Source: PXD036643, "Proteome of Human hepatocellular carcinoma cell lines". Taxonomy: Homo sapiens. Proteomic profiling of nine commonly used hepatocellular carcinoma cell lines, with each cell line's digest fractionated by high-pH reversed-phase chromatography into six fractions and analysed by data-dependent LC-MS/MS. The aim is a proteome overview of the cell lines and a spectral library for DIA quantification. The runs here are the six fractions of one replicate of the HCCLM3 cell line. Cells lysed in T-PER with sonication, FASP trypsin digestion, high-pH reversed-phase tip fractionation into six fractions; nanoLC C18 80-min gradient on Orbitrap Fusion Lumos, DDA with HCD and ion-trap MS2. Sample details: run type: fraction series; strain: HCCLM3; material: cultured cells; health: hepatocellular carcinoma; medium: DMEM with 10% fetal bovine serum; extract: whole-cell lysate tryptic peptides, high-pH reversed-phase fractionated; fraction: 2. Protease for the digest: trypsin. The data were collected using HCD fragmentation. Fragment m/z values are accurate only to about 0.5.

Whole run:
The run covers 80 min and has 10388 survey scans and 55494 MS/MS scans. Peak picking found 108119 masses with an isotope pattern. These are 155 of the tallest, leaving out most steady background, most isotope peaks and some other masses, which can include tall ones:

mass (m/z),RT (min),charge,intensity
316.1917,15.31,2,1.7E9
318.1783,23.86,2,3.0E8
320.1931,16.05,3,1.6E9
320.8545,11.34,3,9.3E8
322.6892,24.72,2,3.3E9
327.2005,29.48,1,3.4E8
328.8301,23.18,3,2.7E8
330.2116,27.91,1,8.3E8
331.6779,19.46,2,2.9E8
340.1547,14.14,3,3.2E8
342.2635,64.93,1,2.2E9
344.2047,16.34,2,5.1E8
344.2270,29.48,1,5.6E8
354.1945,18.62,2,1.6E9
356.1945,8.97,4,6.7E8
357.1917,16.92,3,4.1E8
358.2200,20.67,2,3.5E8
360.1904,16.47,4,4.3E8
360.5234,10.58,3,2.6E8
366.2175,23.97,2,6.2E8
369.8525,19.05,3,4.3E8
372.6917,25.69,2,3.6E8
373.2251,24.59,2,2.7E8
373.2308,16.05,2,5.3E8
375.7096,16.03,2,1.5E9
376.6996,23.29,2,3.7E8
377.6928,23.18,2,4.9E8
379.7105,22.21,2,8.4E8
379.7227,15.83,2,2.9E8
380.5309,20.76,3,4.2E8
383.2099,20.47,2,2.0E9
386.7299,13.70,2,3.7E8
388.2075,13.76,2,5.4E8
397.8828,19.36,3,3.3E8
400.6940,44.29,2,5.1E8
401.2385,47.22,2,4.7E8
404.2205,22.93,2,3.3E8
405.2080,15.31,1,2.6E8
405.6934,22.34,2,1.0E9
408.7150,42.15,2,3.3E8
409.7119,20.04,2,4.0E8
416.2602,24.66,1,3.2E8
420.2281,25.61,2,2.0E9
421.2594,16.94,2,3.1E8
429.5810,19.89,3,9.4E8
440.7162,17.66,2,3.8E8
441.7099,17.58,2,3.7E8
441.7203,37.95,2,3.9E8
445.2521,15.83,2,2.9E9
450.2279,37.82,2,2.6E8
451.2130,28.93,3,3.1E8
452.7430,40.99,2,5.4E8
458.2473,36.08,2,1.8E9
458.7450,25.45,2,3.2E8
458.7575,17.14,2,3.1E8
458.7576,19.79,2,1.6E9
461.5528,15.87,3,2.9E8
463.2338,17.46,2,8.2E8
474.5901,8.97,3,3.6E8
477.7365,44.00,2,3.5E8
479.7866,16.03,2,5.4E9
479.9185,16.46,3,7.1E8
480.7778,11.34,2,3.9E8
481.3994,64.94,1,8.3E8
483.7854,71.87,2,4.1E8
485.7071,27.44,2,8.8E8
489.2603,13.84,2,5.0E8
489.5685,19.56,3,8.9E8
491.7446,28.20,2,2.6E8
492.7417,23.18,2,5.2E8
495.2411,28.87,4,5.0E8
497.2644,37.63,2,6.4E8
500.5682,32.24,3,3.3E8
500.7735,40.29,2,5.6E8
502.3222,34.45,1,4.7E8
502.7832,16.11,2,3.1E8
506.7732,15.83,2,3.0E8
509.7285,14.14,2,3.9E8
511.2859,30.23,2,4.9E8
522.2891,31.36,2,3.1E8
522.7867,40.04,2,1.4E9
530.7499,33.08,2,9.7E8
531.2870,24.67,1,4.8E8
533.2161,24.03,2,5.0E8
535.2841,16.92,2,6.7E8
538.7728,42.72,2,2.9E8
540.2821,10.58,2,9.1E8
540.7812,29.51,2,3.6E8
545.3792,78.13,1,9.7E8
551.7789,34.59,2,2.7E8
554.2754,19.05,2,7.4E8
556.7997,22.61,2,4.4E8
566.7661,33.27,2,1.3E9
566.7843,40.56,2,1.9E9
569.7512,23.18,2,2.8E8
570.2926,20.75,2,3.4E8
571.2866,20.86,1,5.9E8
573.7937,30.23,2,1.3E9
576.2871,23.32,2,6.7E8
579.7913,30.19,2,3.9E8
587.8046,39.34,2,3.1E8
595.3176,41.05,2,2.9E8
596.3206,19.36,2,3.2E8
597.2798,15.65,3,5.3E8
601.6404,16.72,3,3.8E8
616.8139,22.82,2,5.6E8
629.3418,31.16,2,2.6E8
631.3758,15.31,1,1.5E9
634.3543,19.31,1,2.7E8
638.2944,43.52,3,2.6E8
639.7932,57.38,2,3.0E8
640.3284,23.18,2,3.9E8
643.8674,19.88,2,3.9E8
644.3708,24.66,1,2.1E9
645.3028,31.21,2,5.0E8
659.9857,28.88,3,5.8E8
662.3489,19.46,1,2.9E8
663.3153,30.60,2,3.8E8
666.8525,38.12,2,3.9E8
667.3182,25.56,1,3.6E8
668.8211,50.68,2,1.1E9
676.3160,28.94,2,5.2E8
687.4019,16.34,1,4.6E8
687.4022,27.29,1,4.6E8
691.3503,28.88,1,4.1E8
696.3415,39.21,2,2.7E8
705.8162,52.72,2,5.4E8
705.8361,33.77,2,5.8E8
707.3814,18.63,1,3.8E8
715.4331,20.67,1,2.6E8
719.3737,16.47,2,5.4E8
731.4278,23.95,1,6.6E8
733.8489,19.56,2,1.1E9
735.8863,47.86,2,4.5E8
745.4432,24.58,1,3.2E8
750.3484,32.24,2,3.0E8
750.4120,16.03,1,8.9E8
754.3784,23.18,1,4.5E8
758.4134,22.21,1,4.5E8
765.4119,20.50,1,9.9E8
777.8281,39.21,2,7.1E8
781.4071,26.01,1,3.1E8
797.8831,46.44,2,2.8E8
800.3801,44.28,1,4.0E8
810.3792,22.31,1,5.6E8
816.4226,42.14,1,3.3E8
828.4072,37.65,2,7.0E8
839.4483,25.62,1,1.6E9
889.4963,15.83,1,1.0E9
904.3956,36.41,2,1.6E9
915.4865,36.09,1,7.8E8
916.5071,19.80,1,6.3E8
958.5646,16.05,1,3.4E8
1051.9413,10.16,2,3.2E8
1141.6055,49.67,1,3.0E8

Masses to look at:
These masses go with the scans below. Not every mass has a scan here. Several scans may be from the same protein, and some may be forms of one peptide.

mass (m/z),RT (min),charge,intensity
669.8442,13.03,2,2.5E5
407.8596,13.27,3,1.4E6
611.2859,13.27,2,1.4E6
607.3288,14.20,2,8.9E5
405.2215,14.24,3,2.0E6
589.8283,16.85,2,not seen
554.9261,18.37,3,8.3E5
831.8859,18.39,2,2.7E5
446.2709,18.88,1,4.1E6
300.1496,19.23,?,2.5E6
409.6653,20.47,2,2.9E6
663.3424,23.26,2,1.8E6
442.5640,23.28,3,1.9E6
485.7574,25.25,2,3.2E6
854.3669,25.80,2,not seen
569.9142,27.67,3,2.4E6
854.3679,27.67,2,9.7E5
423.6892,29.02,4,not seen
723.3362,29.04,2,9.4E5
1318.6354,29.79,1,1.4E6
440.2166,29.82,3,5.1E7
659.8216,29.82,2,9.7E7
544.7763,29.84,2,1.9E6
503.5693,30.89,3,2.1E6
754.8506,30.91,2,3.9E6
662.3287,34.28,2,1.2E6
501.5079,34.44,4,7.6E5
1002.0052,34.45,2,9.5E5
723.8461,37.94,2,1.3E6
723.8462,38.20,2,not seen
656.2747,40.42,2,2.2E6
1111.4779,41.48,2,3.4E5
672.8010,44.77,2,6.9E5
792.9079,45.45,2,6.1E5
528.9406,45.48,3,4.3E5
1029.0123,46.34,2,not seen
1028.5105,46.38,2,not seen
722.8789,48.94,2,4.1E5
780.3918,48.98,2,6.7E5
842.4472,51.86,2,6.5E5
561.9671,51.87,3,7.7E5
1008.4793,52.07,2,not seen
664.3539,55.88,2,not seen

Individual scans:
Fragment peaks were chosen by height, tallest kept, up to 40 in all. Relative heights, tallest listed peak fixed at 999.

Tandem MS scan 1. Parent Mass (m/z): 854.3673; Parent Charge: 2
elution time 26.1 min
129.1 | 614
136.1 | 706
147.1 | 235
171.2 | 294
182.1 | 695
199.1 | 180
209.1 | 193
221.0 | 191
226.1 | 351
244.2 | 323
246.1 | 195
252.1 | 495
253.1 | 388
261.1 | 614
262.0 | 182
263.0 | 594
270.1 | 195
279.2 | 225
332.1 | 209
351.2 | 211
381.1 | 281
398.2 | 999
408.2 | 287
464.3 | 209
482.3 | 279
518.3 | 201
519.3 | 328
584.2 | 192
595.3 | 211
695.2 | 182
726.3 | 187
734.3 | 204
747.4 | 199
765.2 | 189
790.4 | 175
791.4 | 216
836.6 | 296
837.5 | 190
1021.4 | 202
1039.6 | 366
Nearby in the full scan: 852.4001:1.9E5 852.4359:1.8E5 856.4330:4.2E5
Peptide: DM(+15.99)YDKEYYSVHNK
Estimated confidence: firm
Source protein: Hepatocyte growth factor receptor (MET, P08581)
Explained peaks: y1-H2O = 129.1; Imm-Y = 136.1; y1 = 147.1; b2-NH3 = 246.1; y2 = 261.1; b2 = 263.0; y3-NH3 = 381.1; y3 = 398.2; b3-H2O = 408.2; y5 or y9++ = 584.2; y6 = 747.4; y8-H2O = 1021.4; y8 = 1039.6

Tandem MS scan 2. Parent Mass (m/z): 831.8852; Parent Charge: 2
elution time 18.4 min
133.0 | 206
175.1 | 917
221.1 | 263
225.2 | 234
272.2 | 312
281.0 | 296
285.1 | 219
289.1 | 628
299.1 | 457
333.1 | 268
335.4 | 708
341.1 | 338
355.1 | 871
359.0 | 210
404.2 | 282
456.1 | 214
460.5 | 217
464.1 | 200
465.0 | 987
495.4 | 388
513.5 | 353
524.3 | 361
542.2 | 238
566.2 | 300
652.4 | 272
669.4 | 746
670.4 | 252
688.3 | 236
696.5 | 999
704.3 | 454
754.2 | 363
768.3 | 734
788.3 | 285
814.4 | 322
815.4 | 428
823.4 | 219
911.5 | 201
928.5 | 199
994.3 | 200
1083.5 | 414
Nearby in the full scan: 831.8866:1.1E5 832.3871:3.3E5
Peptide: VGDC(+57.02)MGDSGDKPLRR
Estimated confidence: good
Source protein: Sodium-dependent phosphate transporter 1 (SLC20A1, Q8WUM9)
Explained peaks: y1 = 175.1; b3 = 272.2; a4 = 404.2; y8++ = 465.0; y5-NH3 = 652.4; y5 = 669.4; y5 iso1 = 670.4; y12++ = 696.5; y13++ = 754.2; y8-NH3 = 911.5; y8 = 928.5; b10 = 994.3

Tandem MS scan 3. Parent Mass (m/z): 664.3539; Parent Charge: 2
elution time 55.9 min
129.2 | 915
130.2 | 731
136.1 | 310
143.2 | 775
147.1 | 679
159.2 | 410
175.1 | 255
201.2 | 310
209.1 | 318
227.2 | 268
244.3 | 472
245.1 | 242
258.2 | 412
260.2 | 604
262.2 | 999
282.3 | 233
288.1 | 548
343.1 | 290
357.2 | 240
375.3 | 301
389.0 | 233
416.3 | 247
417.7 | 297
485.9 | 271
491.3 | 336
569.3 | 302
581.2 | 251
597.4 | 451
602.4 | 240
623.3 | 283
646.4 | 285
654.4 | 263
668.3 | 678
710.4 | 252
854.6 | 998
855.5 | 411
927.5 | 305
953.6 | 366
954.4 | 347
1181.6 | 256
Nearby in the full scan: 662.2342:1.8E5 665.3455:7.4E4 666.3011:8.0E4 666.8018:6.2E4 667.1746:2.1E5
Peptide: EASKLYFNSLR
Estimated confidence: good
Source protein: [Pyruvate dehydrogenase [acetyl-transferring]]-phosphatase 1, mitochondrial (PDP1, Q9P0J1)
Explained peaks: Imm-Y = 136.1; y1 = 175.1; b2 = 201.2; a3 = 260.2; b3 = 288.1; y3-H2O = 357.2; y3 = 375.3; b4 = 416.3; b8 = 953.6; y10-NH3 = 1181.6

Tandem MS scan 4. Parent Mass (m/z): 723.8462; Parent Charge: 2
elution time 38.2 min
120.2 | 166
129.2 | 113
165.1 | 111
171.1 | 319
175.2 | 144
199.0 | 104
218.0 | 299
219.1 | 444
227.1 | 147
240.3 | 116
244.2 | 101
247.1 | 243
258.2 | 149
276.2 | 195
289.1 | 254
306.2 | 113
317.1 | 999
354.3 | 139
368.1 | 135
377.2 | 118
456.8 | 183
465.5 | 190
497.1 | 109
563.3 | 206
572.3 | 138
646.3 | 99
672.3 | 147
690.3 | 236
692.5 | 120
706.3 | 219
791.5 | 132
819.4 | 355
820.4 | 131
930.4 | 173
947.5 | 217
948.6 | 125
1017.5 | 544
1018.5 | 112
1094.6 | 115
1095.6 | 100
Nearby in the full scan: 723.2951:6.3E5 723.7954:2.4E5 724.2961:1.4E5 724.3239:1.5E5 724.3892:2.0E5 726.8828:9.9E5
Peptide: C(+57.02)GVIPEVETSGGNK
Estimated confidence: good
Source protein: Transmembrane protein 184A (TMEM184A, Q6ZMB5)
Explained peaks: y1-H2O = 129.2; b2 = 218.0; y2-NH3 = 244.2; a3 = 289.1; b3 = 317.1; y6 = 563.3; y7 = 692.5; y10 = 1017.5; y10 iso1 = 1018.5

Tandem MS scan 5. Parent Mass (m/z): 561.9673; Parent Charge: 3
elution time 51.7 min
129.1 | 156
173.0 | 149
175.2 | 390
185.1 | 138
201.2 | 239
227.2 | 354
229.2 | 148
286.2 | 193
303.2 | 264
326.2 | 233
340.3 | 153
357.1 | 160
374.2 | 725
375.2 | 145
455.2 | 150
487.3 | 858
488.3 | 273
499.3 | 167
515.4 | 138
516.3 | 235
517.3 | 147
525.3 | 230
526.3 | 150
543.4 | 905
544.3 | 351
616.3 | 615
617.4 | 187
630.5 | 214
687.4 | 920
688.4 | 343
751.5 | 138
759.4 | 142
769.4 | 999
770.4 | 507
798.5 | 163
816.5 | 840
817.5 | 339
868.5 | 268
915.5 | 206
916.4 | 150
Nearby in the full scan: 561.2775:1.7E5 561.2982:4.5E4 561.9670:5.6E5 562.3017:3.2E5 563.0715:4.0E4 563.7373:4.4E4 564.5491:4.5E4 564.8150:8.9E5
Peptide: KAETLPEVEAELAQR
Estimated confidence: firm
Source protein: Liprin-alpha-1 (PPFIA1, Q13136) (or a close relative)
Explained peaks: y1 = 175.2; y2-NH3 = 286.2; y2 = 303.2; y3-NH3 = 357.1; y3 = 374.2; y3 iso1 = 375.2; y4 = 487.3; y4 iso1 = 488.3; b9++ = 499.3; a5 = 515.4; b5-H2O = 525.3; b5 = 543.4; b5 iso1 = 544.3; y5 = 616.3; y5 iso1 = 617.4; y6 = 687.4; y6 iso1 = 688.4; b7 = 769.4; b7 iso1 = 770.4; y7 = 816.5; y7 iso1 = 817.5; b8 = 868.5; y8 = 915.5; y8 iso1 = 916.4

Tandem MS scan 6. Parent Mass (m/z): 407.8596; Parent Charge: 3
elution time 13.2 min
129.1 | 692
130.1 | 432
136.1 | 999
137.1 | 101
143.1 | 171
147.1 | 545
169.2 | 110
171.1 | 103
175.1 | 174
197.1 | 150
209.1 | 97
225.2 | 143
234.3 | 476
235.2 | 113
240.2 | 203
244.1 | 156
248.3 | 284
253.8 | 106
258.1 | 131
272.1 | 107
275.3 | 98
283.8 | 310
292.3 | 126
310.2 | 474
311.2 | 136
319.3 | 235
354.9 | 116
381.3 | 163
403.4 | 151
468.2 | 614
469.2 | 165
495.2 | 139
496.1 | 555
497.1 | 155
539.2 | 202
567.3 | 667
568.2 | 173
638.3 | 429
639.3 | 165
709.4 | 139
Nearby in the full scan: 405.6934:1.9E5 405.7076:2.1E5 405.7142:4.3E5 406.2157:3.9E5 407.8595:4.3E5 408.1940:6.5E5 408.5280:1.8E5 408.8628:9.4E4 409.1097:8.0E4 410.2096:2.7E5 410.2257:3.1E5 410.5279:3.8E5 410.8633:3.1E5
Peptide: QC(+57.02)SHAAVSAYK
Estimated confidence: firm
Source protein: Peptidyl-tRNA hydrolase 2, mitochondrial (PTRH2, Q9Y3E5)
Explained peaks: y1-H2O = 129.1; Imm-Y = 136.1; y1 = 147.1; y5-H2O++ = 275.3; y5++ or b5-H2O++ = 283.8; y2 = 310.2; b6-H2O++ = 319.3; y3 = 381.3; y4 = 468.2; y4 iso1 = 469.2; b4-H2O = 495.2; b4-NH3 = 496.1; b4-NH3 iso1 = 497.1; y5 = 567.3; y5 iso1 = 568.2; y6 = 638.3; y6 iso1 = 639.3; y7 = 709.4

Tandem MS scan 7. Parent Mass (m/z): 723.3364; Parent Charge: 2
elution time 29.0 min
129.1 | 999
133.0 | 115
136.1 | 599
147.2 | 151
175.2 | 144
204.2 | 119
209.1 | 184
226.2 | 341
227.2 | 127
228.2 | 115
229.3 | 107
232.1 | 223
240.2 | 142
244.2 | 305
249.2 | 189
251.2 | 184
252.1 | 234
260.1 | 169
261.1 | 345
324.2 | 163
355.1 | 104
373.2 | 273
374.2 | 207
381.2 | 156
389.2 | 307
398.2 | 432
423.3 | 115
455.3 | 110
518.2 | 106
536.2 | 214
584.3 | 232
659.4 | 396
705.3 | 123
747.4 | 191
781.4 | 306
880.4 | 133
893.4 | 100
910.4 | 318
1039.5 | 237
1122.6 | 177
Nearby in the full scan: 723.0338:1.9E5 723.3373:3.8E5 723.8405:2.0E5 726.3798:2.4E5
Relative to scan 1, this peptide measures about 262.06 Da lighter. Shared peaks include that scan's y1, y2, y3, y6 and y8.
Peptide: YDKEYYSVHNK
Estimated confidence: firm
Source protein: Hepatocyte growth factor receptor (MET, P08581)
Explained peaks: y1-H2O = 129.1; y1 = 147.2; y2-NH3 = 244.2; a2 = 251.2; y2 = 261.1; y3-NH3 = 381.2; b3-H2O = 389.2; y3 = 398.2; b4-H2O = 518.2; b4 = 536.2; y5 = 584.3; y6 = 747.4; y7-NH3 = 893.4; y7 = 910.4; y8 = 1039.5

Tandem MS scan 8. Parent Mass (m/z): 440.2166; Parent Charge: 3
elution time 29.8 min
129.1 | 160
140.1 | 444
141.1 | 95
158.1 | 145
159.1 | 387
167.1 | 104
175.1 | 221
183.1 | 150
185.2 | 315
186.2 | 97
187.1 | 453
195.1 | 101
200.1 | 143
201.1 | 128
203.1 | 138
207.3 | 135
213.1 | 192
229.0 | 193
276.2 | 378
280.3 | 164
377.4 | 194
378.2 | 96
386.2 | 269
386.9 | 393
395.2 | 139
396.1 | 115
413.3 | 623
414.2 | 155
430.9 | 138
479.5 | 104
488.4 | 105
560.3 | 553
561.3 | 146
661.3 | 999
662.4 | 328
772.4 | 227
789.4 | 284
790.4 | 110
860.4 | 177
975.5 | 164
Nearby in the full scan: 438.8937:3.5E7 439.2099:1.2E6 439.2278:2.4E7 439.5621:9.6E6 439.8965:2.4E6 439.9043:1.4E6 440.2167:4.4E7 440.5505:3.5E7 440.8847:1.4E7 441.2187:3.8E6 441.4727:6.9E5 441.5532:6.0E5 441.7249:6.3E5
Peptide: ETLDAQTFHTR
Estimated confidence: firm
Source protein: Hepatocyte growth factor receptor (MET, P08581)
Explained peaks: y1-NH3 = 158.1; y1 = 175.1; a2 = 203.1; y3++ = 207.3; b2-H2O = 213.1; y2 = 276.2; y6-H2O++ = 386.2; y6++ or y3-H2O = 395.2; y3 = 413.3; y3 iso1 = 414.2; y7++ = 430.9; y8++ = 488.4; y4 = 560.3; y4 iso1 = 561.3; y5 = 661.3; y5 iso1 = 662.4; y6-NH3 = 772.4; y6 = 789.4; y6 iso1 = 790.4; y7 = 860.4; y8 = 975.5

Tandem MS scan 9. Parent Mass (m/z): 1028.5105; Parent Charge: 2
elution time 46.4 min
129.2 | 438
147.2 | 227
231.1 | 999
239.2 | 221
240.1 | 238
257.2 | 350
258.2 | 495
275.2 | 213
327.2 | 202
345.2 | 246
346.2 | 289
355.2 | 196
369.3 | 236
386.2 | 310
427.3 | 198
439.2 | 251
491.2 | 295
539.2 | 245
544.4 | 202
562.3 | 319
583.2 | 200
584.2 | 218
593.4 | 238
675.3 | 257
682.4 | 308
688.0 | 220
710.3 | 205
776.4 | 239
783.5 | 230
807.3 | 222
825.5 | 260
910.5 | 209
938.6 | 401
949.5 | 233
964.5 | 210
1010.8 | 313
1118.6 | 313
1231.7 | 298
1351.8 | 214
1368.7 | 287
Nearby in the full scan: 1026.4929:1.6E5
Peptide: DKTDEVHLLNDTLASEQK
Estimated confidence: firm
Source protein: A-kinase anchor protein 9 (AKAP9, Q99996)
Explained peaks: y1-H2O = 129.2; y1 = 147.2; y2-H2O = 257.2; y2-NH3 = 258.2; y2 = 275.2; b3-H2O = 327.2; b3 = 345.2; y3-H2O = 386.2; y4 = 491.2; y5 = 562.3; y6 = 675.3; y7 = 776.4; b14++ = 783.5; b7-H2O = 807.3; b7 = 825.5; a8 = 910.5; b8 = 938.6; y10 = 1118.6; y11 = 1231.7; y12 = 1368.7

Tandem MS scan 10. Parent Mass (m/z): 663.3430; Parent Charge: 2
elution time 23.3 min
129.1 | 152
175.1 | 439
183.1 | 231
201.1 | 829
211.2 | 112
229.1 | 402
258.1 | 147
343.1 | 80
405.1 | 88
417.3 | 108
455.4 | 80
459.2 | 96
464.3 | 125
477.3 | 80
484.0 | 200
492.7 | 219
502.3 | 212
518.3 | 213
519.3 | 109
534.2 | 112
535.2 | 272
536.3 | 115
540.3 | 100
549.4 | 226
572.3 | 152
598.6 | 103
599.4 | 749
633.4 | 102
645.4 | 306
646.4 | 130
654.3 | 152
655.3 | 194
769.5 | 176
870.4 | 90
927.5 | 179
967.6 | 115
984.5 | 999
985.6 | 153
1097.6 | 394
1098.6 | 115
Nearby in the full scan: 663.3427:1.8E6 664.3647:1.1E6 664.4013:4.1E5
Peptide: EVIGGTNHTLER
Estimated confidence: firm
Source protein: NFX1-type zinc finger-containing protein 1 (ZNFX1, Q9P2E3)
Explained peaks: y1 = 175.1; a2 = 201.1; b2-H2O = 211.2; b2 = 229.1; y3 = 417.3; b9++ or y8-H2O++ = 455.4; y8++ = 464.3; y9++ = 492.7; y4 = 518.3; y10-H2O++ or b6-NH3 = 540.3; y10++ = 549.4; y5 = 655.3; y6 = 769.5; y7 = 870.4; y8 = 927.5; y9 = 984.5; y9 iso1 = 985.6; y10 = 1097.6; y10 iso1 = 1098.6

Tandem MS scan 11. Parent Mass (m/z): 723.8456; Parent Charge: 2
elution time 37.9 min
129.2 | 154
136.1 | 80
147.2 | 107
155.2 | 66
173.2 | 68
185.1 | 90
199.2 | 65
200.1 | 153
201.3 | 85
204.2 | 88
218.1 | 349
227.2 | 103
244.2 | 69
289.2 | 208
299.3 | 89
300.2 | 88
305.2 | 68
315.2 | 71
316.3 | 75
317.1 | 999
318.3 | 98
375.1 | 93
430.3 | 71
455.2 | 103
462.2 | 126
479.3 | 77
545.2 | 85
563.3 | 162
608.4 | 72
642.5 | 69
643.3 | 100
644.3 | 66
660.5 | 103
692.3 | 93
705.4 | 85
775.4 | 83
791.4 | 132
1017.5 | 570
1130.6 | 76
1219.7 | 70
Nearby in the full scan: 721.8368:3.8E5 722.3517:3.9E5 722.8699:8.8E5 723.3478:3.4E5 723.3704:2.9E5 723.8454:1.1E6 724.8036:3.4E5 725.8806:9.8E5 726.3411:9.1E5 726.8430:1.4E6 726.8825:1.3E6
The same precursor as scan 4 and at about the same time. The peaks in common include that scan's b2, b3, y6, y7 and y10.
Peptide: C(+57.02)GVIPEVETSGGNK
Estimated confidence: firm
Source protein: Transmembrane protein 184A (TMEM184A, Q6ZMB5)
Explained peaks: y1-H2O = 129.2; y1 = 147.2; b2-H2O = 200.1; b2 = 218.1; y2-NH3 = 244.2; a3 = 289.2; b3-H2O = 299.3; b3 = 317.1; y4 = 375.1; b4 = 430.3; y5 = 462.2; y6-H2O = 545.2; y6 = 563.3; y7 = 692.3; y8 = 791.4; y10 = 1017.5; y11 = 1130.6

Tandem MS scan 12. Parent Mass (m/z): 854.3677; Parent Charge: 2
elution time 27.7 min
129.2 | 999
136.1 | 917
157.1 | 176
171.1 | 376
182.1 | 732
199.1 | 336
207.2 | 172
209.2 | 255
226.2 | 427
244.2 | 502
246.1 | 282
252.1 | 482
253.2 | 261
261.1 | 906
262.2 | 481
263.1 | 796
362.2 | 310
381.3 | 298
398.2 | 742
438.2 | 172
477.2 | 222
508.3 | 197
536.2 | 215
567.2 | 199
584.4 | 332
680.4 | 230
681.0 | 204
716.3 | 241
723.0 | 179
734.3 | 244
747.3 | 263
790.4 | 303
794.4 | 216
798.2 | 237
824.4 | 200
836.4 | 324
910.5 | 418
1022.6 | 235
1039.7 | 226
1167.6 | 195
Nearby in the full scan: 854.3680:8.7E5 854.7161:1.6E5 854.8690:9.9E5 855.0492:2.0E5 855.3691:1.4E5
The same precursor as scan 1, but 2 min later. The peaks in common include that scan's b2, y2, y3, y6 and y8.
Peptide: DM(+15.99)YDKEYYSVHNK
Estimated confidence: firm
Source protein: Hepatocyte growth factor receptor (MET, P08581)
Explained peaks: y1-H2O = 129.2; Imm-Y = 136.1; y2 = 261.1; b2 = 263.1; y3-NH3 = 381.3; y3 = 398.2; y5-NH3 = 567.2; y5 = 584.4; y6 = 747.3; b6 = 798.2; y7 = 910.5; y8 = 1039.7; y9 = 1167.6

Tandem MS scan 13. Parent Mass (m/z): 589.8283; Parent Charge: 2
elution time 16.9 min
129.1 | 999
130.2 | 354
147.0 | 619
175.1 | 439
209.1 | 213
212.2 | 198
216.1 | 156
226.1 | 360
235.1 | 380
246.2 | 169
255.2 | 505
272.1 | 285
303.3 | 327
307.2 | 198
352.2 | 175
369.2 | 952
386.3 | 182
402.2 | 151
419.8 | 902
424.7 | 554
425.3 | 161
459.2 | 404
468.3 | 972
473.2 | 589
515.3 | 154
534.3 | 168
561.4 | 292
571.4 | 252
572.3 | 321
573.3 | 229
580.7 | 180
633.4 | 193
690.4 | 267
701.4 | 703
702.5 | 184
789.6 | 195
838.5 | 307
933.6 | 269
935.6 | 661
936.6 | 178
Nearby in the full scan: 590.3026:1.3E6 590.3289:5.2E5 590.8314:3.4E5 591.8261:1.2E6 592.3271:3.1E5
Peptide: DKPHGEIVGVK
Estimated confidence: firm
Source protein: Sterile alpha motif domain-containing protein 9-like (SAMD9L, Q8IVG5)
Explained peaks: y1-H2O = 129.1; y1 = 147.0; a2 = 216.1; b2-H2O = 226.1; y2 = 246.2; y3 = 303.3; y4 = 402.2; y8++ = 419.8; y9++ = 468.3; y5 = 515.3; p-H2O++ = 580.7; y7 = 701.4; y7 iso1 = 702.5; y8 = 838.5; b9 = 933.6; y9 = 935.6; y9 iso1 = 936.6

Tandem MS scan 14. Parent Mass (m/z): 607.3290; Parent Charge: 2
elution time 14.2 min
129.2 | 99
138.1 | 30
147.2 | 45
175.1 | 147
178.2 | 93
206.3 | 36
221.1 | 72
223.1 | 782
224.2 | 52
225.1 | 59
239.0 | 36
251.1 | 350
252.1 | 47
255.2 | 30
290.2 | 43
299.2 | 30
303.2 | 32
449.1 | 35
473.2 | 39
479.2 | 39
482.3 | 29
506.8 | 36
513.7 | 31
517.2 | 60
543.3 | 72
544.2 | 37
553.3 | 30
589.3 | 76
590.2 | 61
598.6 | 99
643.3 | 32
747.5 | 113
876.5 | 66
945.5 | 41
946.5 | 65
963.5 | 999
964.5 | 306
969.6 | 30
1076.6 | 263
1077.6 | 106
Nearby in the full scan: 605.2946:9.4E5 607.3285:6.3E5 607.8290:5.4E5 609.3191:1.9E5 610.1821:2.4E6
Peptide: HISETETLKR
Estimated confidence: firm
Source protein: A-kinase anchor protein 9 (AKAP9, Q99996)
Explained peaks: y1 = 175.1; a2 = 223.1; b2 = 251.1; y2 = 303.2; b4-H2O = 449.1; y8++ = 482.3; p-H2O++ = 598.6; y6 = 747.5; y7 = 876.5; y8-H2O = 945.5; y8-NH3 = 946.5; y8 = 963.5; y8 iso1 = 964.5; y9 = 1076.6; y9 iso1 = 1077.6

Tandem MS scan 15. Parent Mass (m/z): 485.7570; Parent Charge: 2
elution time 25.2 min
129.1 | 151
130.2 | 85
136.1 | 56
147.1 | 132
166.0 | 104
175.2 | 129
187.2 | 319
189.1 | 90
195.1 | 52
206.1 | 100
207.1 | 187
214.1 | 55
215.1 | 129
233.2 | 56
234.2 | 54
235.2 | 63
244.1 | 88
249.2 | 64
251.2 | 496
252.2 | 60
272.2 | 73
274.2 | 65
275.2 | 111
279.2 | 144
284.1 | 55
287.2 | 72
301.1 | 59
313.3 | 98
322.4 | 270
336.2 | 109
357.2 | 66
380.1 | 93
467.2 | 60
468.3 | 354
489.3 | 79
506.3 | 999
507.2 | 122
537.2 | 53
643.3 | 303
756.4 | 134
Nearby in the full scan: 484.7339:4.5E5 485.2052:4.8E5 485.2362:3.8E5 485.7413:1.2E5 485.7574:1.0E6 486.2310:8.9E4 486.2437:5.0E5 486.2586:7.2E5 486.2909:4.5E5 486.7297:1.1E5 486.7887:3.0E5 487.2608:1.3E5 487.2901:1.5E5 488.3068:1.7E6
Peptide: DVIHPYAR
Estimated confidence: good
Source protein: Metalloreductase STEAP2 (STEAP2, Q8NFT2)
Explained peaks: Imm-Y = 136.1; y1 = 175.2; a2 = 187.2; b2 = 215.1; y5++ = 322.4; y4-NH3 = 489.3; y4 = 506.3; y4 iso1 = 507.2; y5 = 643.3; y6 = 756.4

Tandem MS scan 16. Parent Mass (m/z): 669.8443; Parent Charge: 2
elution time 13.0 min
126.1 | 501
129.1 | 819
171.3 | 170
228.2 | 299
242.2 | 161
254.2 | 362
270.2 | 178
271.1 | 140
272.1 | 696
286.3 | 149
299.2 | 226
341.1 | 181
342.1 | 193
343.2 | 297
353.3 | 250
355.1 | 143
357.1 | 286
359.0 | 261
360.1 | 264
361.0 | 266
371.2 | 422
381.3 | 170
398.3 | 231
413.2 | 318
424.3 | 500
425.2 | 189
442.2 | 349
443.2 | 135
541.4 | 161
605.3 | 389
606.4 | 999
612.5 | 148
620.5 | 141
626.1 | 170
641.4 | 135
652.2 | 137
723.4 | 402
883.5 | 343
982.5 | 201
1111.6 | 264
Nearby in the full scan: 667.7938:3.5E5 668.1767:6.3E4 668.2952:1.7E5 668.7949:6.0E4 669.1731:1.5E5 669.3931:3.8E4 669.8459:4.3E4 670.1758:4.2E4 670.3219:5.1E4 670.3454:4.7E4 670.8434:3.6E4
Peptide: VKEVC(+57.02)PNVHEK
Estimated confidence: firm
Source protein: Fatty acyl-CoA reductase 2 (FAR2, Q96K12)
Explained peaks: y1-H2O = 129.1; b2 = 228.2; y6-H2O++ = 353.3; y3 = 413.2; y7++ = 442.2; y10++ = 620.5; y6 = 723.4; y7 = 883.5; y8 = 982.5; y9 = 1111.6

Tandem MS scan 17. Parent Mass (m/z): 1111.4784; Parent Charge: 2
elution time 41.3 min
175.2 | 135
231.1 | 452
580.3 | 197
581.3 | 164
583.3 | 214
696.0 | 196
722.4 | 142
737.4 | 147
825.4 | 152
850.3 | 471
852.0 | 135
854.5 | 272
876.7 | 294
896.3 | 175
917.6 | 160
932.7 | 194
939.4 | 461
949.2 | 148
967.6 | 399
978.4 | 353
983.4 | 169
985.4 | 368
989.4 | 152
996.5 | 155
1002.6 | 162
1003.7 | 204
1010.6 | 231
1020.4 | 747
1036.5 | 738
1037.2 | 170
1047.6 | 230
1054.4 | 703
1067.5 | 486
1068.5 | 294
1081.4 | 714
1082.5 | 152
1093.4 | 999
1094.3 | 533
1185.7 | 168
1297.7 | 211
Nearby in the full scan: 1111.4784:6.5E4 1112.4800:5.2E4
Peptide: no reliable match

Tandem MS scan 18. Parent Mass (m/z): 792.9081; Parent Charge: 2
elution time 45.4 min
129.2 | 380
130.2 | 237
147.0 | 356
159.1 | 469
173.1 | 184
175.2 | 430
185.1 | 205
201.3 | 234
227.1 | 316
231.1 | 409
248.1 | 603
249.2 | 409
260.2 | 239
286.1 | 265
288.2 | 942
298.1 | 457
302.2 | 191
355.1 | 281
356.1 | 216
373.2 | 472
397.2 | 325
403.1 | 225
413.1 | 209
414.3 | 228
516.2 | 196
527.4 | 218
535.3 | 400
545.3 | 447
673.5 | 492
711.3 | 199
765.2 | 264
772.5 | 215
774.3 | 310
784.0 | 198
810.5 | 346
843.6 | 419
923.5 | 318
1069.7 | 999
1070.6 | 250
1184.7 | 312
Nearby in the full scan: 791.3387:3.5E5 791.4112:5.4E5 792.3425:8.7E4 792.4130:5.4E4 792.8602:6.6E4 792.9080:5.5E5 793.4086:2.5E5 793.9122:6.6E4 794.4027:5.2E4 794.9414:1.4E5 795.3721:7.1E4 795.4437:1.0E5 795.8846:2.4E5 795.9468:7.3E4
Peptide: GN(+0.98)DIDPEAVKGEVLK
Estimated confidence: firm
Source protein: Hepatocyte growth factor receptor (MET, P08581)
Explained peaks: y1-H2O = 129.2; y1 = 147.0; b2 = 173.1; a3 or y2 = 260.2; b3 = 288.2; a4 = 373.2; b5 = 516.2; y5-H2O = 527.4; y10++ = 535.3; y5 = 545.3; y6 = 673.5; y7 = 772.5; p-H2O++ = 784.0; y8 = 843.6; y10 = 1069.7; y10 iso1 = 1070.6; y11 = 1184.7

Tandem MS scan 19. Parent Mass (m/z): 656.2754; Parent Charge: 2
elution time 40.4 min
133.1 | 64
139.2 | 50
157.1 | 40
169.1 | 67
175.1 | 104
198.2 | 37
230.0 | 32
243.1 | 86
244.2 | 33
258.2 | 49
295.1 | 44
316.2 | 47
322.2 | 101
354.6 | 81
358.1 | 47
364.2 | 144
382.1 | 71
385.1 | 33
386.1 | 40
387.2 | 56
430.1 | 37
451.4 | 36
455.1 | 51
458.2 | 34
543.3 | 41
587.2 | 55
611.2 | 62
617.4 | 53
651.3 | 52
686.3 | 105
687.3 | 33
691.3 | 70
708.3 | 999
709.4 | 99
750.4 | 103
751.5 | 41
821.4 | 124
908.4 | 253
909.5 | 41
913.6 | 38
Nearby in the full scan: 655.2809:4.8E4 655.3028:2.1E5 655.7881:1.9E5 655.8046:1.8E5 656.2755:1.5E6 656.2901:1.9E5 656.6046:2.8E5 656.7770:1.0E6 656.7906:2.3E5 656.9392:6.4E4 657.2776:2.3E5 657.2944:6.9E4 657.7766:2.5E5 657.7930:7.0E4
Peptide: EGGC(+57.02)SLPC(+57.02)EFR
Estimated confidence: firm
Source protein: NFX1-type zinc finger-containing protein 1 (ZNFX1, Q9P2E3)
Explained peaks: y1-H2O = 157.1; b2-H2O = 169.1; y1 = 175.1; y2 = 322.2; y5++ = 354.6; b4-H2O = 386.1; y3 = 451.4; y4 = 611.2; y5-NH3 = 691.3; y5 = 708.3; y5 iso1 = 709.4; y6 = 821.4; y7 = 908.4; y7 iso1 = 909.5

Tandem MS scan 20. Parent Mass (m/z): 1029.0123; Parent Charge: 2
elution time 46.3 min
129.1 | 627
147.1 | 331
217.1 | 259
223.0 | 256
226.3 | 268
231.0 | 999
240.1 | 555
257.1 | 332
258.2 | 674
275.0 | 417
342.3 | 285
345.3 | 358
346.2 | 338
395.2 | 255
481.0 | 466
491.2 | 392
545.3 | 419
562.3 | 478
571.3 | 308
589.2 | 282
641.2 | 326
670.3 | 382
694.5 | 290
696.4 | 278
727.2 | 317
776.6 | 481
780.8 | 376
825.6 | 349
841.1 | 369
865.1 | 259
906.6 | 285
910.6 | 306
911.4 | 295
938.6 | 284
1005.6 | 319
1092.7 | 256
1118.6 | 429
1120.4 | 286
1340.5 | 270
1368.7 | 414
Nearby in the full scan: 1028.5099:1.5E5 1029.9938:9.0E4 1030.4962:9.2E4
Peptide: DKTDEVHLLNDTLASEQK via the M+1 peak
Estimated confidence: firm
Source protein: A-kinase anchor protein 9 (AKAP9, Q99996)
Explained peaks: y1-H2O = 129.1; y1 = 147.1; b2-H2O = 226.3; y2-H2O = 257.1; y2 = 275.0; b3 = 345.3; y4 = 491.2; y5 = 562.3; b5-H2O = 571.3; b5 = 589.2; b6-H2O = 670.3; y7 = 776.6; b7 = 825.6; b8 = 938.6; y9 = 1005.6; y10 = 1118.6; y12 = 1368.7

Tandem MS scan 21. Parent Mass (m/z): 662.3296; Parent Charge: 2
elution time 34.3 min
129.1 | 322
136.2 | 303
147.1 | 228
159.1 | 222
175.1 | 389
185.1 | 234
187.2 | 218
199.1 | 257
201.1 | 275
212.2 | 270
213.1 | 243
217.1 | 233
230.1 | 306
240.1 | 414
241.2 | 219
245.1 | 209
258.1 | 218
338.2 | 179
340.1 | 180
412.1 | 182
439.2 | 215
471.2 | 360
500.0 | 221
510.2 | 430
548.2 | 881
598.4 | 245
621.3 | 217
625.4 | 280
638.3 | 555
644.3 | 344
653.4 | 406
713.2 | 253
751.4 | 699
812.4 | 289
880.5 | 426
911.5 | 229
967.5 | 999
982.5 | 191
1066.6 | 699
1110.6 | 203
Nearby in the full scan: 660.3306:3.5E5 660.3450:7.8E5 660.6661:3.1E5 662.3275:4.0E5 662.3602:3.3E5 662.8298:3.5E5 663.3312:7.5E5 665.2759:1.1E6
Peptide: QEVSELQATYR
Estimated confidence: firm
Source protein: Activating signal cointegrator 1 (TRIP4, Q15650)
Explained peaks: Imm-Y = 136.2; y1 = 175.1; a2 = 230.1; b2-H2O = 240.1; b2 = 258.1; y2 = 338.2; b3-NH3 = 340.1; y3 = 439.2; y4 = 510.2; y10++ = 598.4; y5-NH3 = 621.3; y5 = 638.3; p-H2O++ = 653.4; y6 = 751.4; y7 = 880.5; y8 = 967.5; y9 = 1066.6

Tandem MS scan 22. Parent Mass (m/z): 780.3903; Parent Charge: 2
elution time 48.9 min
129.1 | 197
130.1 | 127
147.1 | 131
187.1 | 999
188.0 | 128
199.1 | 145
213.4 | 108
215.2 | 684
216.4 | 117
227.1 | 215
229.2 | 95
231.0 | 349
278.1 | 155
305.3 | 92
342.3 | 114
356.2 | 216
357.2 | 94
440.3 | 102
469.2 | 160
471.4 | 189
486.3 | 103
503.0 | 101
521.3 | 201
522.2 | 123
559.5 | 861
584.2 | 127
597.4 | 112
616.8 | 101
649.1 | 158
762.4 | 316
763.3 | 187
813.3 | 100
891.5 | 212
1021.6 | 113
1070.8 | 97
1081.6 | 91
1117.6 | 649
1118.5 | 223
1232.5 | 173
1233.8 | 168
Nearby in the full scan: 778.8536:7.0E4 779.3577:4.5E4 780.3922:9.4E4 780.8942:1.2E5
Peptide: DVLDPEELKSESAK
Estimated confidence: firm
Source protein: Protein PBDC1 (PBDC1, Q9BVG4)
Explained peaks: y1-H2O = 129.1; y1 = 147.1; a2 = 187.1; b2 = 215.2; y3 = 305.3; y5 = 521.3; y10++ = 559.5; y11++ = 616.8; y7 = 762.4; y7 iso1 = 763.3; y8 = 891.5; b9-H2O = 1021.6; y10 = 1117.6; y10 iso1 = 1118.5; y11 = 1232.5

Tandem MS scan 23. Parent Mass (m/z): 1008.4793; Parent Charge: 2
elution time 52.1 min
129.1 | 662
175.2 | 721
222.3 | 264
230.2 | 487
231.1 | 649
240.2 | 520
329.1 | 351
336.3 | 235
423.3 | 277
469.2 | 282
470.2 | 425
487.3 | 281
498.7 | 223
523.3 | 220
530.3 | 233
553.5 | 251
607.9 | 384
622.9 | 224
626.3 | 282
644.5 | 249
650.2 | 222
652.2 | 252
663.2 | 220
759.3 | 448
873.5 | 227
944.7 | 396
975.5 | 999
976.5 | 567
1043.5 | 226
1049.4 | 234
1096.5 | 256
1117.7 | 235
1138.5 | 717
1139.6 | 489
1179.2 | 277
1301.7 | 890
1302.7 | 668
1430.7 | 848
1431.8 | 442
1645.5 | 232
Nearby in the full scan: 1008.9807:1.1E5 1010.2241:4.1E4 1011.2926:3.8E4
Peptide: EKNDVEYYSETQELLR
Estimated confidence: firm
Source protein: Ubiquitin carboxyl-terminal hydrolase CYLD (CYLD, Q9NQC7)
Explained peaks: y1 = 175.2; a2 = 230.2; b2-H2O = 240.2; b4-H2O = 469.2; b4-NH3 = 470.2; b4 = 487.3; y4 = 530.3; y6 = 759.3; y8 = 975.5; y8 iso1 = 976.5; y9 = 1138.5; y9 iso1 = 1139.6; y10 = 1301.7; y10 iso1 = 1302.7; y11 = 1430.7; y11 iso1 = 1431.8

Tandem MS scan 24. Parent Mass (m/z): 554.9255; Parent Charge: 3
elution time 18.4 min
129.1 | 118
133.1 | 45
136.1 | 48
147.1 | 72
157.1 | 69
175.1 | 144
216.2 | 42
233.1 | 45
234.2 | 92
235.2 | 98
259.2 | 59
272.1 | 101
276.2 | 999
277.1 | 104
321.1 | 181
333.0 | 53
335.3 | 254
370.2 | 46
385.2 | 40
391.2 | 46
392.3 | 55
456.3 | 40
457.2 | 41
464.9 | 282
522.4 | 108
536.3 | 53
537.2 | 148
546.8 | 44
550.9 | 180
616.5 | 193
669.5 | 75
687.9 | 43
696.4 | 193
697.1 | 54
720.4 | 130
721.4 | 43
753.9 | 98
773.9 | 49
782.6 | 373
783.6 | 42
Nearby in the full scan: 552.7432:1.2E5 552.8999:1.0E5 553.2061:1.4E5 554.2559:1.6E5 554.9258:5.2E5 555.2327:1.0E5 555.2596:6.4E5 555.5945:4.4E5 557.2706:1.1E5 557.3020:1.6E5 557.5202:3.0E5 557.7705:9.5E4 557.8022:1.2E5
The same neutral mass as scan 2, at another charge and at about the same time. Recurring here: scan 2's b3, y1, y5, y8++, y12++ and y13++.
Peptide: VGDC(+57.02)MGDSGDKPLRR
Estimated confidence: firm
Source protein: Sodium-dependent phosphate transporter 1 (SLC20A1, Q8WUM9)
Explained peaks: a2 = 129.1; y1 = 175.1; b3 = 272.1; y5++ = 335.3; y8++ = 464.9; y9++ = 522.4; y10++ = 550.9; y11++ = 616.5; y5 = 669.5; y12++ = 696.4; y13++ = 753.9; y14++ = 782.6

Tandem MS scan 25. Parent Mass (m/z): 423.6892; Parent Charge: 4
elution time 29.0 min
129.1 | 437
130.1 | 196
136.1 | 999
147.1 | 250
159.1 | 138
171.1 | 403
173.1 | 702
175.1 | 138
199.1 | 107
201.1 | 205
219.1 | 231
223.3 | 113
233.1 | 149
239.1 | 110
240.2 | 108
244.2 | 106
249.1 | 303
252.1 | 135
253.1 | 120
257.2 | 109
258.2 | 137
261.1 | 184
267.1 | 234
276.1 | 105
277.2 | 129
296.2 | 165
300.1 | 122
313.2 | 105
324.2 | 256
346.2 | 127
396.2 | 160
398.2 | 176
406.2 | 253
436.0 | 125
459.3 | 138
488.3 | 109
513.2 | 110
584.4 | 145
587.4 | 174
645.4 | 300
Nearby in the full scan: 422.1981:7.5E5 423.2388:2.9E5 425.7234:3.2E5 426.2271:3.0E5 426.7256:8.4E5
Against scan 1, the neutral mass is about 15.99 Da lighter. Shared peaks include that scan's y1, y2 and y3.
Peptide: DMYDKEYYSVHNK
Estimated confidence: good
Source protein: Hepatocyte growth factor receptor (MET, P08581)
Explained peaks: y1-H2O = 129.1; Imm-Y = 136.1; y1 = 147.1; a2 = 219.1; y4++ = 249.1; y2 = 261.1; y3 = 398.2; y5 or y9++ = 584.4

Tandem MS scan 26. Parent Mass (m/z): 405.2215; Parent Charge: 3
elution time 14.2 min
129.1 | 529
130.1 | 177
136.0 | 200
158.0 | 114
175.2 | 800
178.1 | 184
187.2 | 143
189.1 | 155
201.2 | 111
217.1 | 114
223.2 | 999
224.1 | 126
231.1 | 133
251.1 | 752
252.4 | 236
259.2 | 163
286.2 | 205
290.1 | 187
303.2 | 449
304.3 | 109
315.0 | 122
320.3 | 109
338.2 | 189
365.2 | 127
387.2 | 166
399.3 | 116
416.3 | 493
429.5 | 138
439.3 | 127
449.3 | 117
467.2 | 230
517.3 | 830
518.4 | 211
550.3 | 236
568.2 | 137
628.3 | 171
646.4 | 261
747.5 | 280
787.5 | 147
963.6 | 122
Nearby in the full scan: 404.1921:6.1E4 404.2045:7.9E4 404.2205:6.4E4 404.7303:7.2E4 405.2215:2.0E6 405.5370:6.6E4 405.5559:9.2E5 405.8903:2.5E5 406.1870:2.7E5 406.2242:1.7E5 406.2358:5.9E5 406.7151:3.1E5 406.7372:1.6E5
The same neutral mass as scan 14, at another charge and at about the same time. Shared peaks include that scan's b2, y1, y2, y6 and y8.
Peptide: HISETETLKR
Estimated confidence: firm
Source protein: A-kinase anchor protein 9 (AKAP9, Q99996)
Explained peaks: y1 = 175.2; a2 = 223.2; b2 = 251.1; y4++ = 259.2; y2-NH3 = 286.2; y2 = 303.2; b3-H2O = 320.3; b3 = 338.2; y6-H2O++ = 365.2; y3 = 416.3; b4-H2O = 449.3; b4 = 467.2; y4 = 517.3; y4 iso1 = 518.4; b5 = 568.2; y5-H2O = 628.3; y5 = 646.4; y6 = 747.5; y8 = 963.6

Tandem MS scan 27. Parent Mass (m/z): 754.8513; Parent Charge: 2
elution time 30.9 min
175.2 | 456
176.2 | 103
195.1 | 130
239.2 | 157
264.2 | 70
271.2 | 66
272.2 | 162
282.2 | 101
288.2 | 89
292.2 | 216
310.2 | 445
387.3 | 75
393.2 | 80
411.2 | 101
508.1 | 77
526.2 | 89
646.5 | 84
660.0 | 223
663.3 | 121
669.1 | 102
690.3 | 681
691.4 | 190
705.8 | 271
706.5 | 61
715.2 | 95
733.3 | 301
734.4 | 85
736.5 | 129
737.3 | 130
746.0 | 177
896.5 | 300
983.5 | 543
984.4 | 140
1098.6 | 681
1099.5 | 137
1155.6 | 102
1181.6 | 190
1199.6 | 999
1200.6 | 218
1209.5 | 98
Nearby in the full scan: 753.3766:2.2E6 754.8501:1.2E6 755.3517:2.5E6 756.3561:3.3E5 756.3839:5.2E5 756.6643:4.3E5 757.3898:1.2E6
Peptide: DGHTDSYSTSAVLR
Estimated confidence: firm
Source protein: Liprin-alpha-1 (PPFIA1, Q13136)
Explained peaks: y1 = 175.2; y2-NH3 = 271.2; a3 = 282.2; y2 = 288.2; b3-H2O = 292.2; b3 = 310.2; y3 = 387.3; b4-H2O = 393.2; b4 = 411.2; b5-H2O = 508.1; b5 = 526.2; y6 = 646.5; y12-H2O++ = 660.0; y12++ = 669.1; y7 = 733.3; y7 iso1 = 734.4; p-H2O++ = 746.0; y8 = 896.5; y9 = 983.5; y9 iso1 = 984.4; y10 = 1098.6; y10 iso1 = 1099.5; y11-H2O = 1181.6; y11 = 1199.6; y11 iso1 = 1200.6

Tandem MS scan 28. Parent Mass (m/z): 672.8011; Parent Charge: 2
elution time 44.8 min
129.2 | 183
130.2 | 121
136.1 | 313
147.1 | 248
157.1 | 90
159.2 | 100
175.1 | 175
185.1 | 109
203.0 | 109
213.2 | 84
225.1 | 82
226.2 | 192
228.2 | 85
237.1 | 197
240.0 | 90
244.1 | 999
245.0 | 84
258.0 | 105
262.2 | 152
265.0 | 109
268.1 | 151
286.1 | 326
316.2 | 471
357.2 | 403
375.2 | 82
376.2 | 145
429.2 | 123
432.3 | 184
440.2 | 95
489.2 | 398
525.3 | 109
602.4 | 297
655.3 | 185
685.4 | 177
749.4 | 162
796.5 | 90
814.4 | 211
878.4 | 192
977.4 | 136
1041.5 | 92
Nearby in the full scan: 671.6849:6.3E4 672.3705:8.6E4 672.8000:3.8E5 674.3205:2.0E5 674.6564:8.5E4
Peptide: DSTYEM(+15.99)IGGLDK
Estimated confidence: firm
Source protein: 26S proteasome regulatory subunit 8 (PSMC5, P62195)
Explained peaks: y1-H2O = 129.2; Imm-Y = 136.1; y1 = 147.1; a2 = 175.1; b2-H2O = 185.1; b2 = 203.0; y2-H2O = 244.1; y2 = 262.2; b3-H2O = 286.1; y3-H2O = 357.2; y3 = 375.2; y4 = 432.3; y8++ = 440.2; y5 = 489.2; y6 = 602.4; y7 = 749.4; y8 = 878.4; y9 = 1041.5

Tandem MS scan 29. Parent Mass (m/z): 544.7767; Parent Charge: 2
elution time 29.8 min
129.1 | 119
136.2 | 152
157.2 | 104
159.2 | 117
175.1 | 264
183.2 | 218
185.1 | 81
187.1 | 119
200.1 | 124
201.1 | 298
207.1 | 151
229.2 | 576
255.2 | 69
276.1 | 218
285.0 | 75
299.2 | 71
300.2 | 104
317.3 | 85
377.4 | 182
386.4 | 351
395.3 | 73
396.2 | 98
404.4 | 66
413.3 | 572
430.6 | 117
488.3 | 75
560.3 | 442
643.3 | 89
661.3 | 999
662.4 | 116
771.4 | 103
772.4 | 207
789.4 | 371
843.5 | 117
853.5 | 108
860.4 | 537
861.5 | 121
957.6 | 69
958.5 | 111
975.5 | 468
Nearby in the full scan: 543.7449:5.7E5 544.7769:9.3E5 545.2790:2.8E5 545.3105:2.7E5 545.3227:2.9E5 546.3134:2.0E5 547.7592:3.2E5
Against scan 8, this peptide measures about 230.09 Da lighter. The two peak together, so the shorter may have broken off the longer in the ion source. Shared peaks include that scan's y2, y3, y4, y5, y6, y7, y8 and y8++.
Peptide: LDAQTFHTR
Estimated confidence: firm
Source protein: Hepatocyte growth factor receptor (MET, P08581)
Explained peaks: y1-H2O = 157.2; y1 = 175.1; a2 = 201.1; b2 = 229.2; y2 = 276.1; b3 = 300.2; y6-H2O++ = 386.4; y3-NH3 = 396.2; y3 = 413.3; y8++ = 488.3; y4 = 560.3; y5-H2O = 643.3; y5 = 661.3; y5 iso1 = 662.4; y6-H2O = 771.4; y6-NH3 = 772.4; y6 = 789.4; y7-NH3 = 843.5; y7 = 860.4; y7 iso1 = 861.5; y8-H2O = 957.6; y8-NH3 = 958.5; y8 = 975.5

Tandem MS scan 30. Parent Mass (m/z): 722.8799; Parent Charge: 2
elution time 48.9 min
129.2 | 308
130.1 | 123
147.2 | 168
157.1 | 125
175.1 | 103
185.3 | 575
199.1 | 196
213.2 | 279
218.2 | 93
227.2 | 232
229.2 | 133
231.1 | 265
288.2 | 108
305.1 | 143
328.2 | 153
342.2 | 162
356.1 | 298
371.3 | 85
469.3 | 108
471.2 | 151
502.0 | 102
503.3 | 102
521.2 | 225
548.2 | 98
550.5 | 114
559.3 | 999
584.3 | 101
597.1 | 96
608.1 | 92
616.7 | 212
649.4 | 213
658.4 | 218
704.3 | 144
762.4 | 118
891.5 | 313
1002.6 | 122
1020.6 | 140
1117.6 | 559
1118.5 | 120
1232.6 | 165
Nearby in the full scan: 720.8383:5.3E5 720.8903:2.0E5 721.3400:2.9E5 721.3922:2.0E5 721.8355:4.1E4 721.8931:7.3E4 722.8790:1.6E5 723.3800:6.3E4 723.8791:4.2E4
Against scan 22, this peptide measures about 115.02 Da lighter. Shared peaks include that scan's y1, y3, y5, y7, y8, y10, y10++ and y11.
Peptide: VLDPEELKSESAK
Estimated confidence: firm
Source protein: Protein PBDC1 (PBDC1, Q9BVG4)
Explained peaks: y1-H2O = 129.2; y1 = 147.2; a2 = 185.3; b2 = 213.2; y2 = 218.2; y3-NH3 = 288.2; y3 = 305.1; b3 = 328.2; y5-H2O = 503.3; y5 = 521.2; y10-H2O++ = 550.5; y10++ = 559.3; y6 = 649.4; y7 = 762.4; y8 = 891.5; y9-H2O = 1002.6; y9 = 1020.6; y10 = 1117.6; y10 iso1 = 1118.5; y11 = 1232.6

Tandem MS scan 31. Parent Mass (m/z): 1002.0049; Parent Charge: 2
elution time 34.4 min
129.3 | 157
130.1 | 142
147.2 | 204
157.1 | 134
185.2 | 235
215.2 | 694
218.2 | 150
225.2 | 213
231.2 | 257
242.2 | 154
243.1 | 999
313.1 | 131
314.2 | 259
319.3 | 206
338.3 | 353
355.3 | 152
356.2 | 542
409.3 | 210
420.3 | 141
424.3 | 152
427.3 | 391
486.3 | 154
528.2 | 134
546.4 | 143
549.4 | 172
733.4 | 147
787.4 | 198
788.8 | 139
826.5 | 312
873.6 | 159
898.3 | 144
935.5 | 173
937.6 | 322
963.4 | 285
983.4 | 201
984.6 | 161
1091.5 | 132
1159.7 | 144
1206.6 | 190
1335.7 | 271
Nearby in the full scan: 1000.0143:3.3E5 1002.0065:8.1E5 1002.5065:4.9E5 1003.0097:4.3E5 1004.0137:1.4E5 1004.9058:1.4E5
Peptide: ELIALQEDKHNYETTAK
Estimated confidence: firm
Source protein: Sarcolemmal membrane-associated protein (SLMAP, Q14BN4)
Explained peaks: y1 = 147.2; a2 = 215.2; y2 = 218.2; b2-H2O = 225.2; b2 = 243.1; y3 = 319.3; b3-H2O = 338.3; b3 = 356.2; b4-H2O = 409.3; y4 = 420.3; b4 = 427.3; y9++ = 546.4; y5 = 549.4; y7 = 826.5; y16++ = 937.6; y8 = 963.4; y9 = 1091.5; b10-H2O = 1159.7; y10 = 1206.6; y11 = 1335.7

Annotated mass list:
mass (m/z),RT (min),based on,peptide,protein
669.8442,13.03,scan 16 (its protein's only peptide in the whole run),VKEVC(+57.02)PNVHEK,FAR2 (rests on one peptide)
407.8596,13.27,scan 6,QC(+57.02)SHAAVSAYK,PTRH2
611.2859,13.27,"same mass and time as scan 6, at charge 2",QC(+57.02)SHAAVSAYK,PTRH2
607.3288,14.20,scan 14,HISETETLKR,AKAP9
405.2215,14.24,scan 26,HISETETLKR,AKAP9
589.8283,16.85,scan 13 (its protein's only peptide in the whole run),DKPHGEIVGVK,SAMD9L (rests on one peptide)
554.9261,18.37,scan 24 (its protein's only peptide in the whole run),VGDC(+57.02)MGDSGDKPLRR,SLC20A1 (rests on one peptide)
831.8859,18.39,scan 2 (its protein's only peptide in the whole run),VGDC(+57.02)MGDSGDKPLRR,SLC20A1 (rests on one peptide)
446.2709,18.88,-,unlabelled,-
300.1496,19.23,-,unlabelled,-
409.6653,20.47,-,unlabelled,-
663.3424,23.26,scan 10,EVIGGTNHTLER,ZNFX1
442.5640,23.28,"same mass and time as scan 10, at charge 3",EVIGGTNHTLER,ZNFX1
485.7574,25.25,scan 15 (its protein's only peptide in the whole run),DVIHPYAR,STEAP2 (rests on one peptide)
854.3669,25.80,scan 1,DM(+15.99)YDKEYYSVHNK,MET
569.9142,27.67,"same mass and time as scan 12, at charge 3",DM(+15.99)YDKEYYSVHNK,MET
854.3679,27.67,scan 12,DM(+15.99)YDKEYYSVHNK,MET
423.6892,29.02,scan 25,DMYDKEYYSVHNK,MET
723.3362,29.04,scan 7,YDKEYYSVHNK,MET
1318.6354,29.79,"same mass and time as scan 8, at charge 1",ETLDAQTFHTR,MET
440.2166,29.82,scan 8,ETLDAQTFHTR,MET
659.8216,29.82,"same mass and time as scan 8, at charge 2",ETLDAQTFHTR,MET
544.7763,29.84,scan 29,LDAQTFHTR,MET
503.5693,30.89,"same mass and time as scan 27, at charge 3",DGHTDSYSTSAVLR,PPFIA1
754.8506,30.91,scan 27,DGHTDSYSTSAVLR,PPFIA1
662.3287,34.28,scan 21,QEVSELQATYR,TRIP4
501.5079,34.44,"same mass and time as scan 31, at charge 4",ELIALQEDKHNYETTAK,SLMAP
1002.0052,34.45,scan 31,ELIALQEDKHNYETTAK,SLMAP
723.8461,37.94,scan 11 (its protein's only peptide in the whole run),C(+57.02)GVIPEVETSGGNK,TMEM184A (rests on one peptide)
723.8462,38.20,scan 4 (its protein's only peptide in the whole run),C(+57.02)GVIPEVETSGGNK,TMEM184A (rests on one peptide)
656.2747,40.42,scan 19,EGGC(+57.02)SLPC(+57.02)EFR,ZNFX1
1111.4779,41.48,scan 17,unlabelled,-
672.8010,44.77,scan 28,DSTYEM(+15.99)IGGLDK,PSMC5
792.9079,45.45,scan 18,GN(+0.98)DIDPEAVKGEVLK,MET
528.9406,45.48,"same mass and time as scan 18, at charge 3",GN(+0.98)DIDPEAVKGEVLK,MET
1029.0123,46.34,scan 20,DKTDEVHLLNDTLASEQK via the M+1 peak,AKAP9
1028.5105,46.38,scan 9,DKTDEVHLLNDTLASEQK,AKAP9
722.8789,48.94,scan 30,VLDPEELKSESAK,PBDC1
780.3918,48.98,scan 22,DVLDPEELKSESAK,PBDC1
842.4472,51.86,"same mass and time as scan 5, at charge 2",KAETLPEVEAELAQR,PPFIA1 (or a close relative)
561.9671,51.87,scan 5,KAETLPEVEAELAQR,PPFIA1 (or a close relative)
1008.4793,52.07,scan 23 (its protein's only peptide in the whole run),EKNDVEYYSETQELLR,CYLD (rests on one peptide)
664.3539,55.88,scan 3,EASKLYFNSLR,PDP1

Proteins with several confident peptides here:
- Scans 1, 7, 8, 12, 18, 25 and 29: 5 peptides of Hepatocyte growth factor receptor (MET, P08581). These scans cover residues 267-277, 862-876 and 1228-1240 of its 1390 residues.
- Scans 5 and 27: 2 peptides of Liprin-alpha-1 (PPFIA1, Q13136). These scans cover residues 384-398 and 540-553 of its 1202 residues. 1 of the peptides could also come from a close relative.
- Scans 9, 14, 20 and 26: 2 peptides of A-kinase anchor protein 9 (AKAP9, Q99996). These scans cover residues 2846-2855 and 3198-3215 of its 3907 residues.
- Scans 10 and 19: 2 peptides of NFX1-type zinc finger-containing protein 1 (ZNFX1, Q9P2E3). These scans cover residues 1285-1295 and 1874-1885 of its 1918 residues.
- Scans 22 and 30: 2 peptides of Protein PBDC1 (PBDC1, Q9BVG4). These scans cover residues 85-98 of its 233 residues.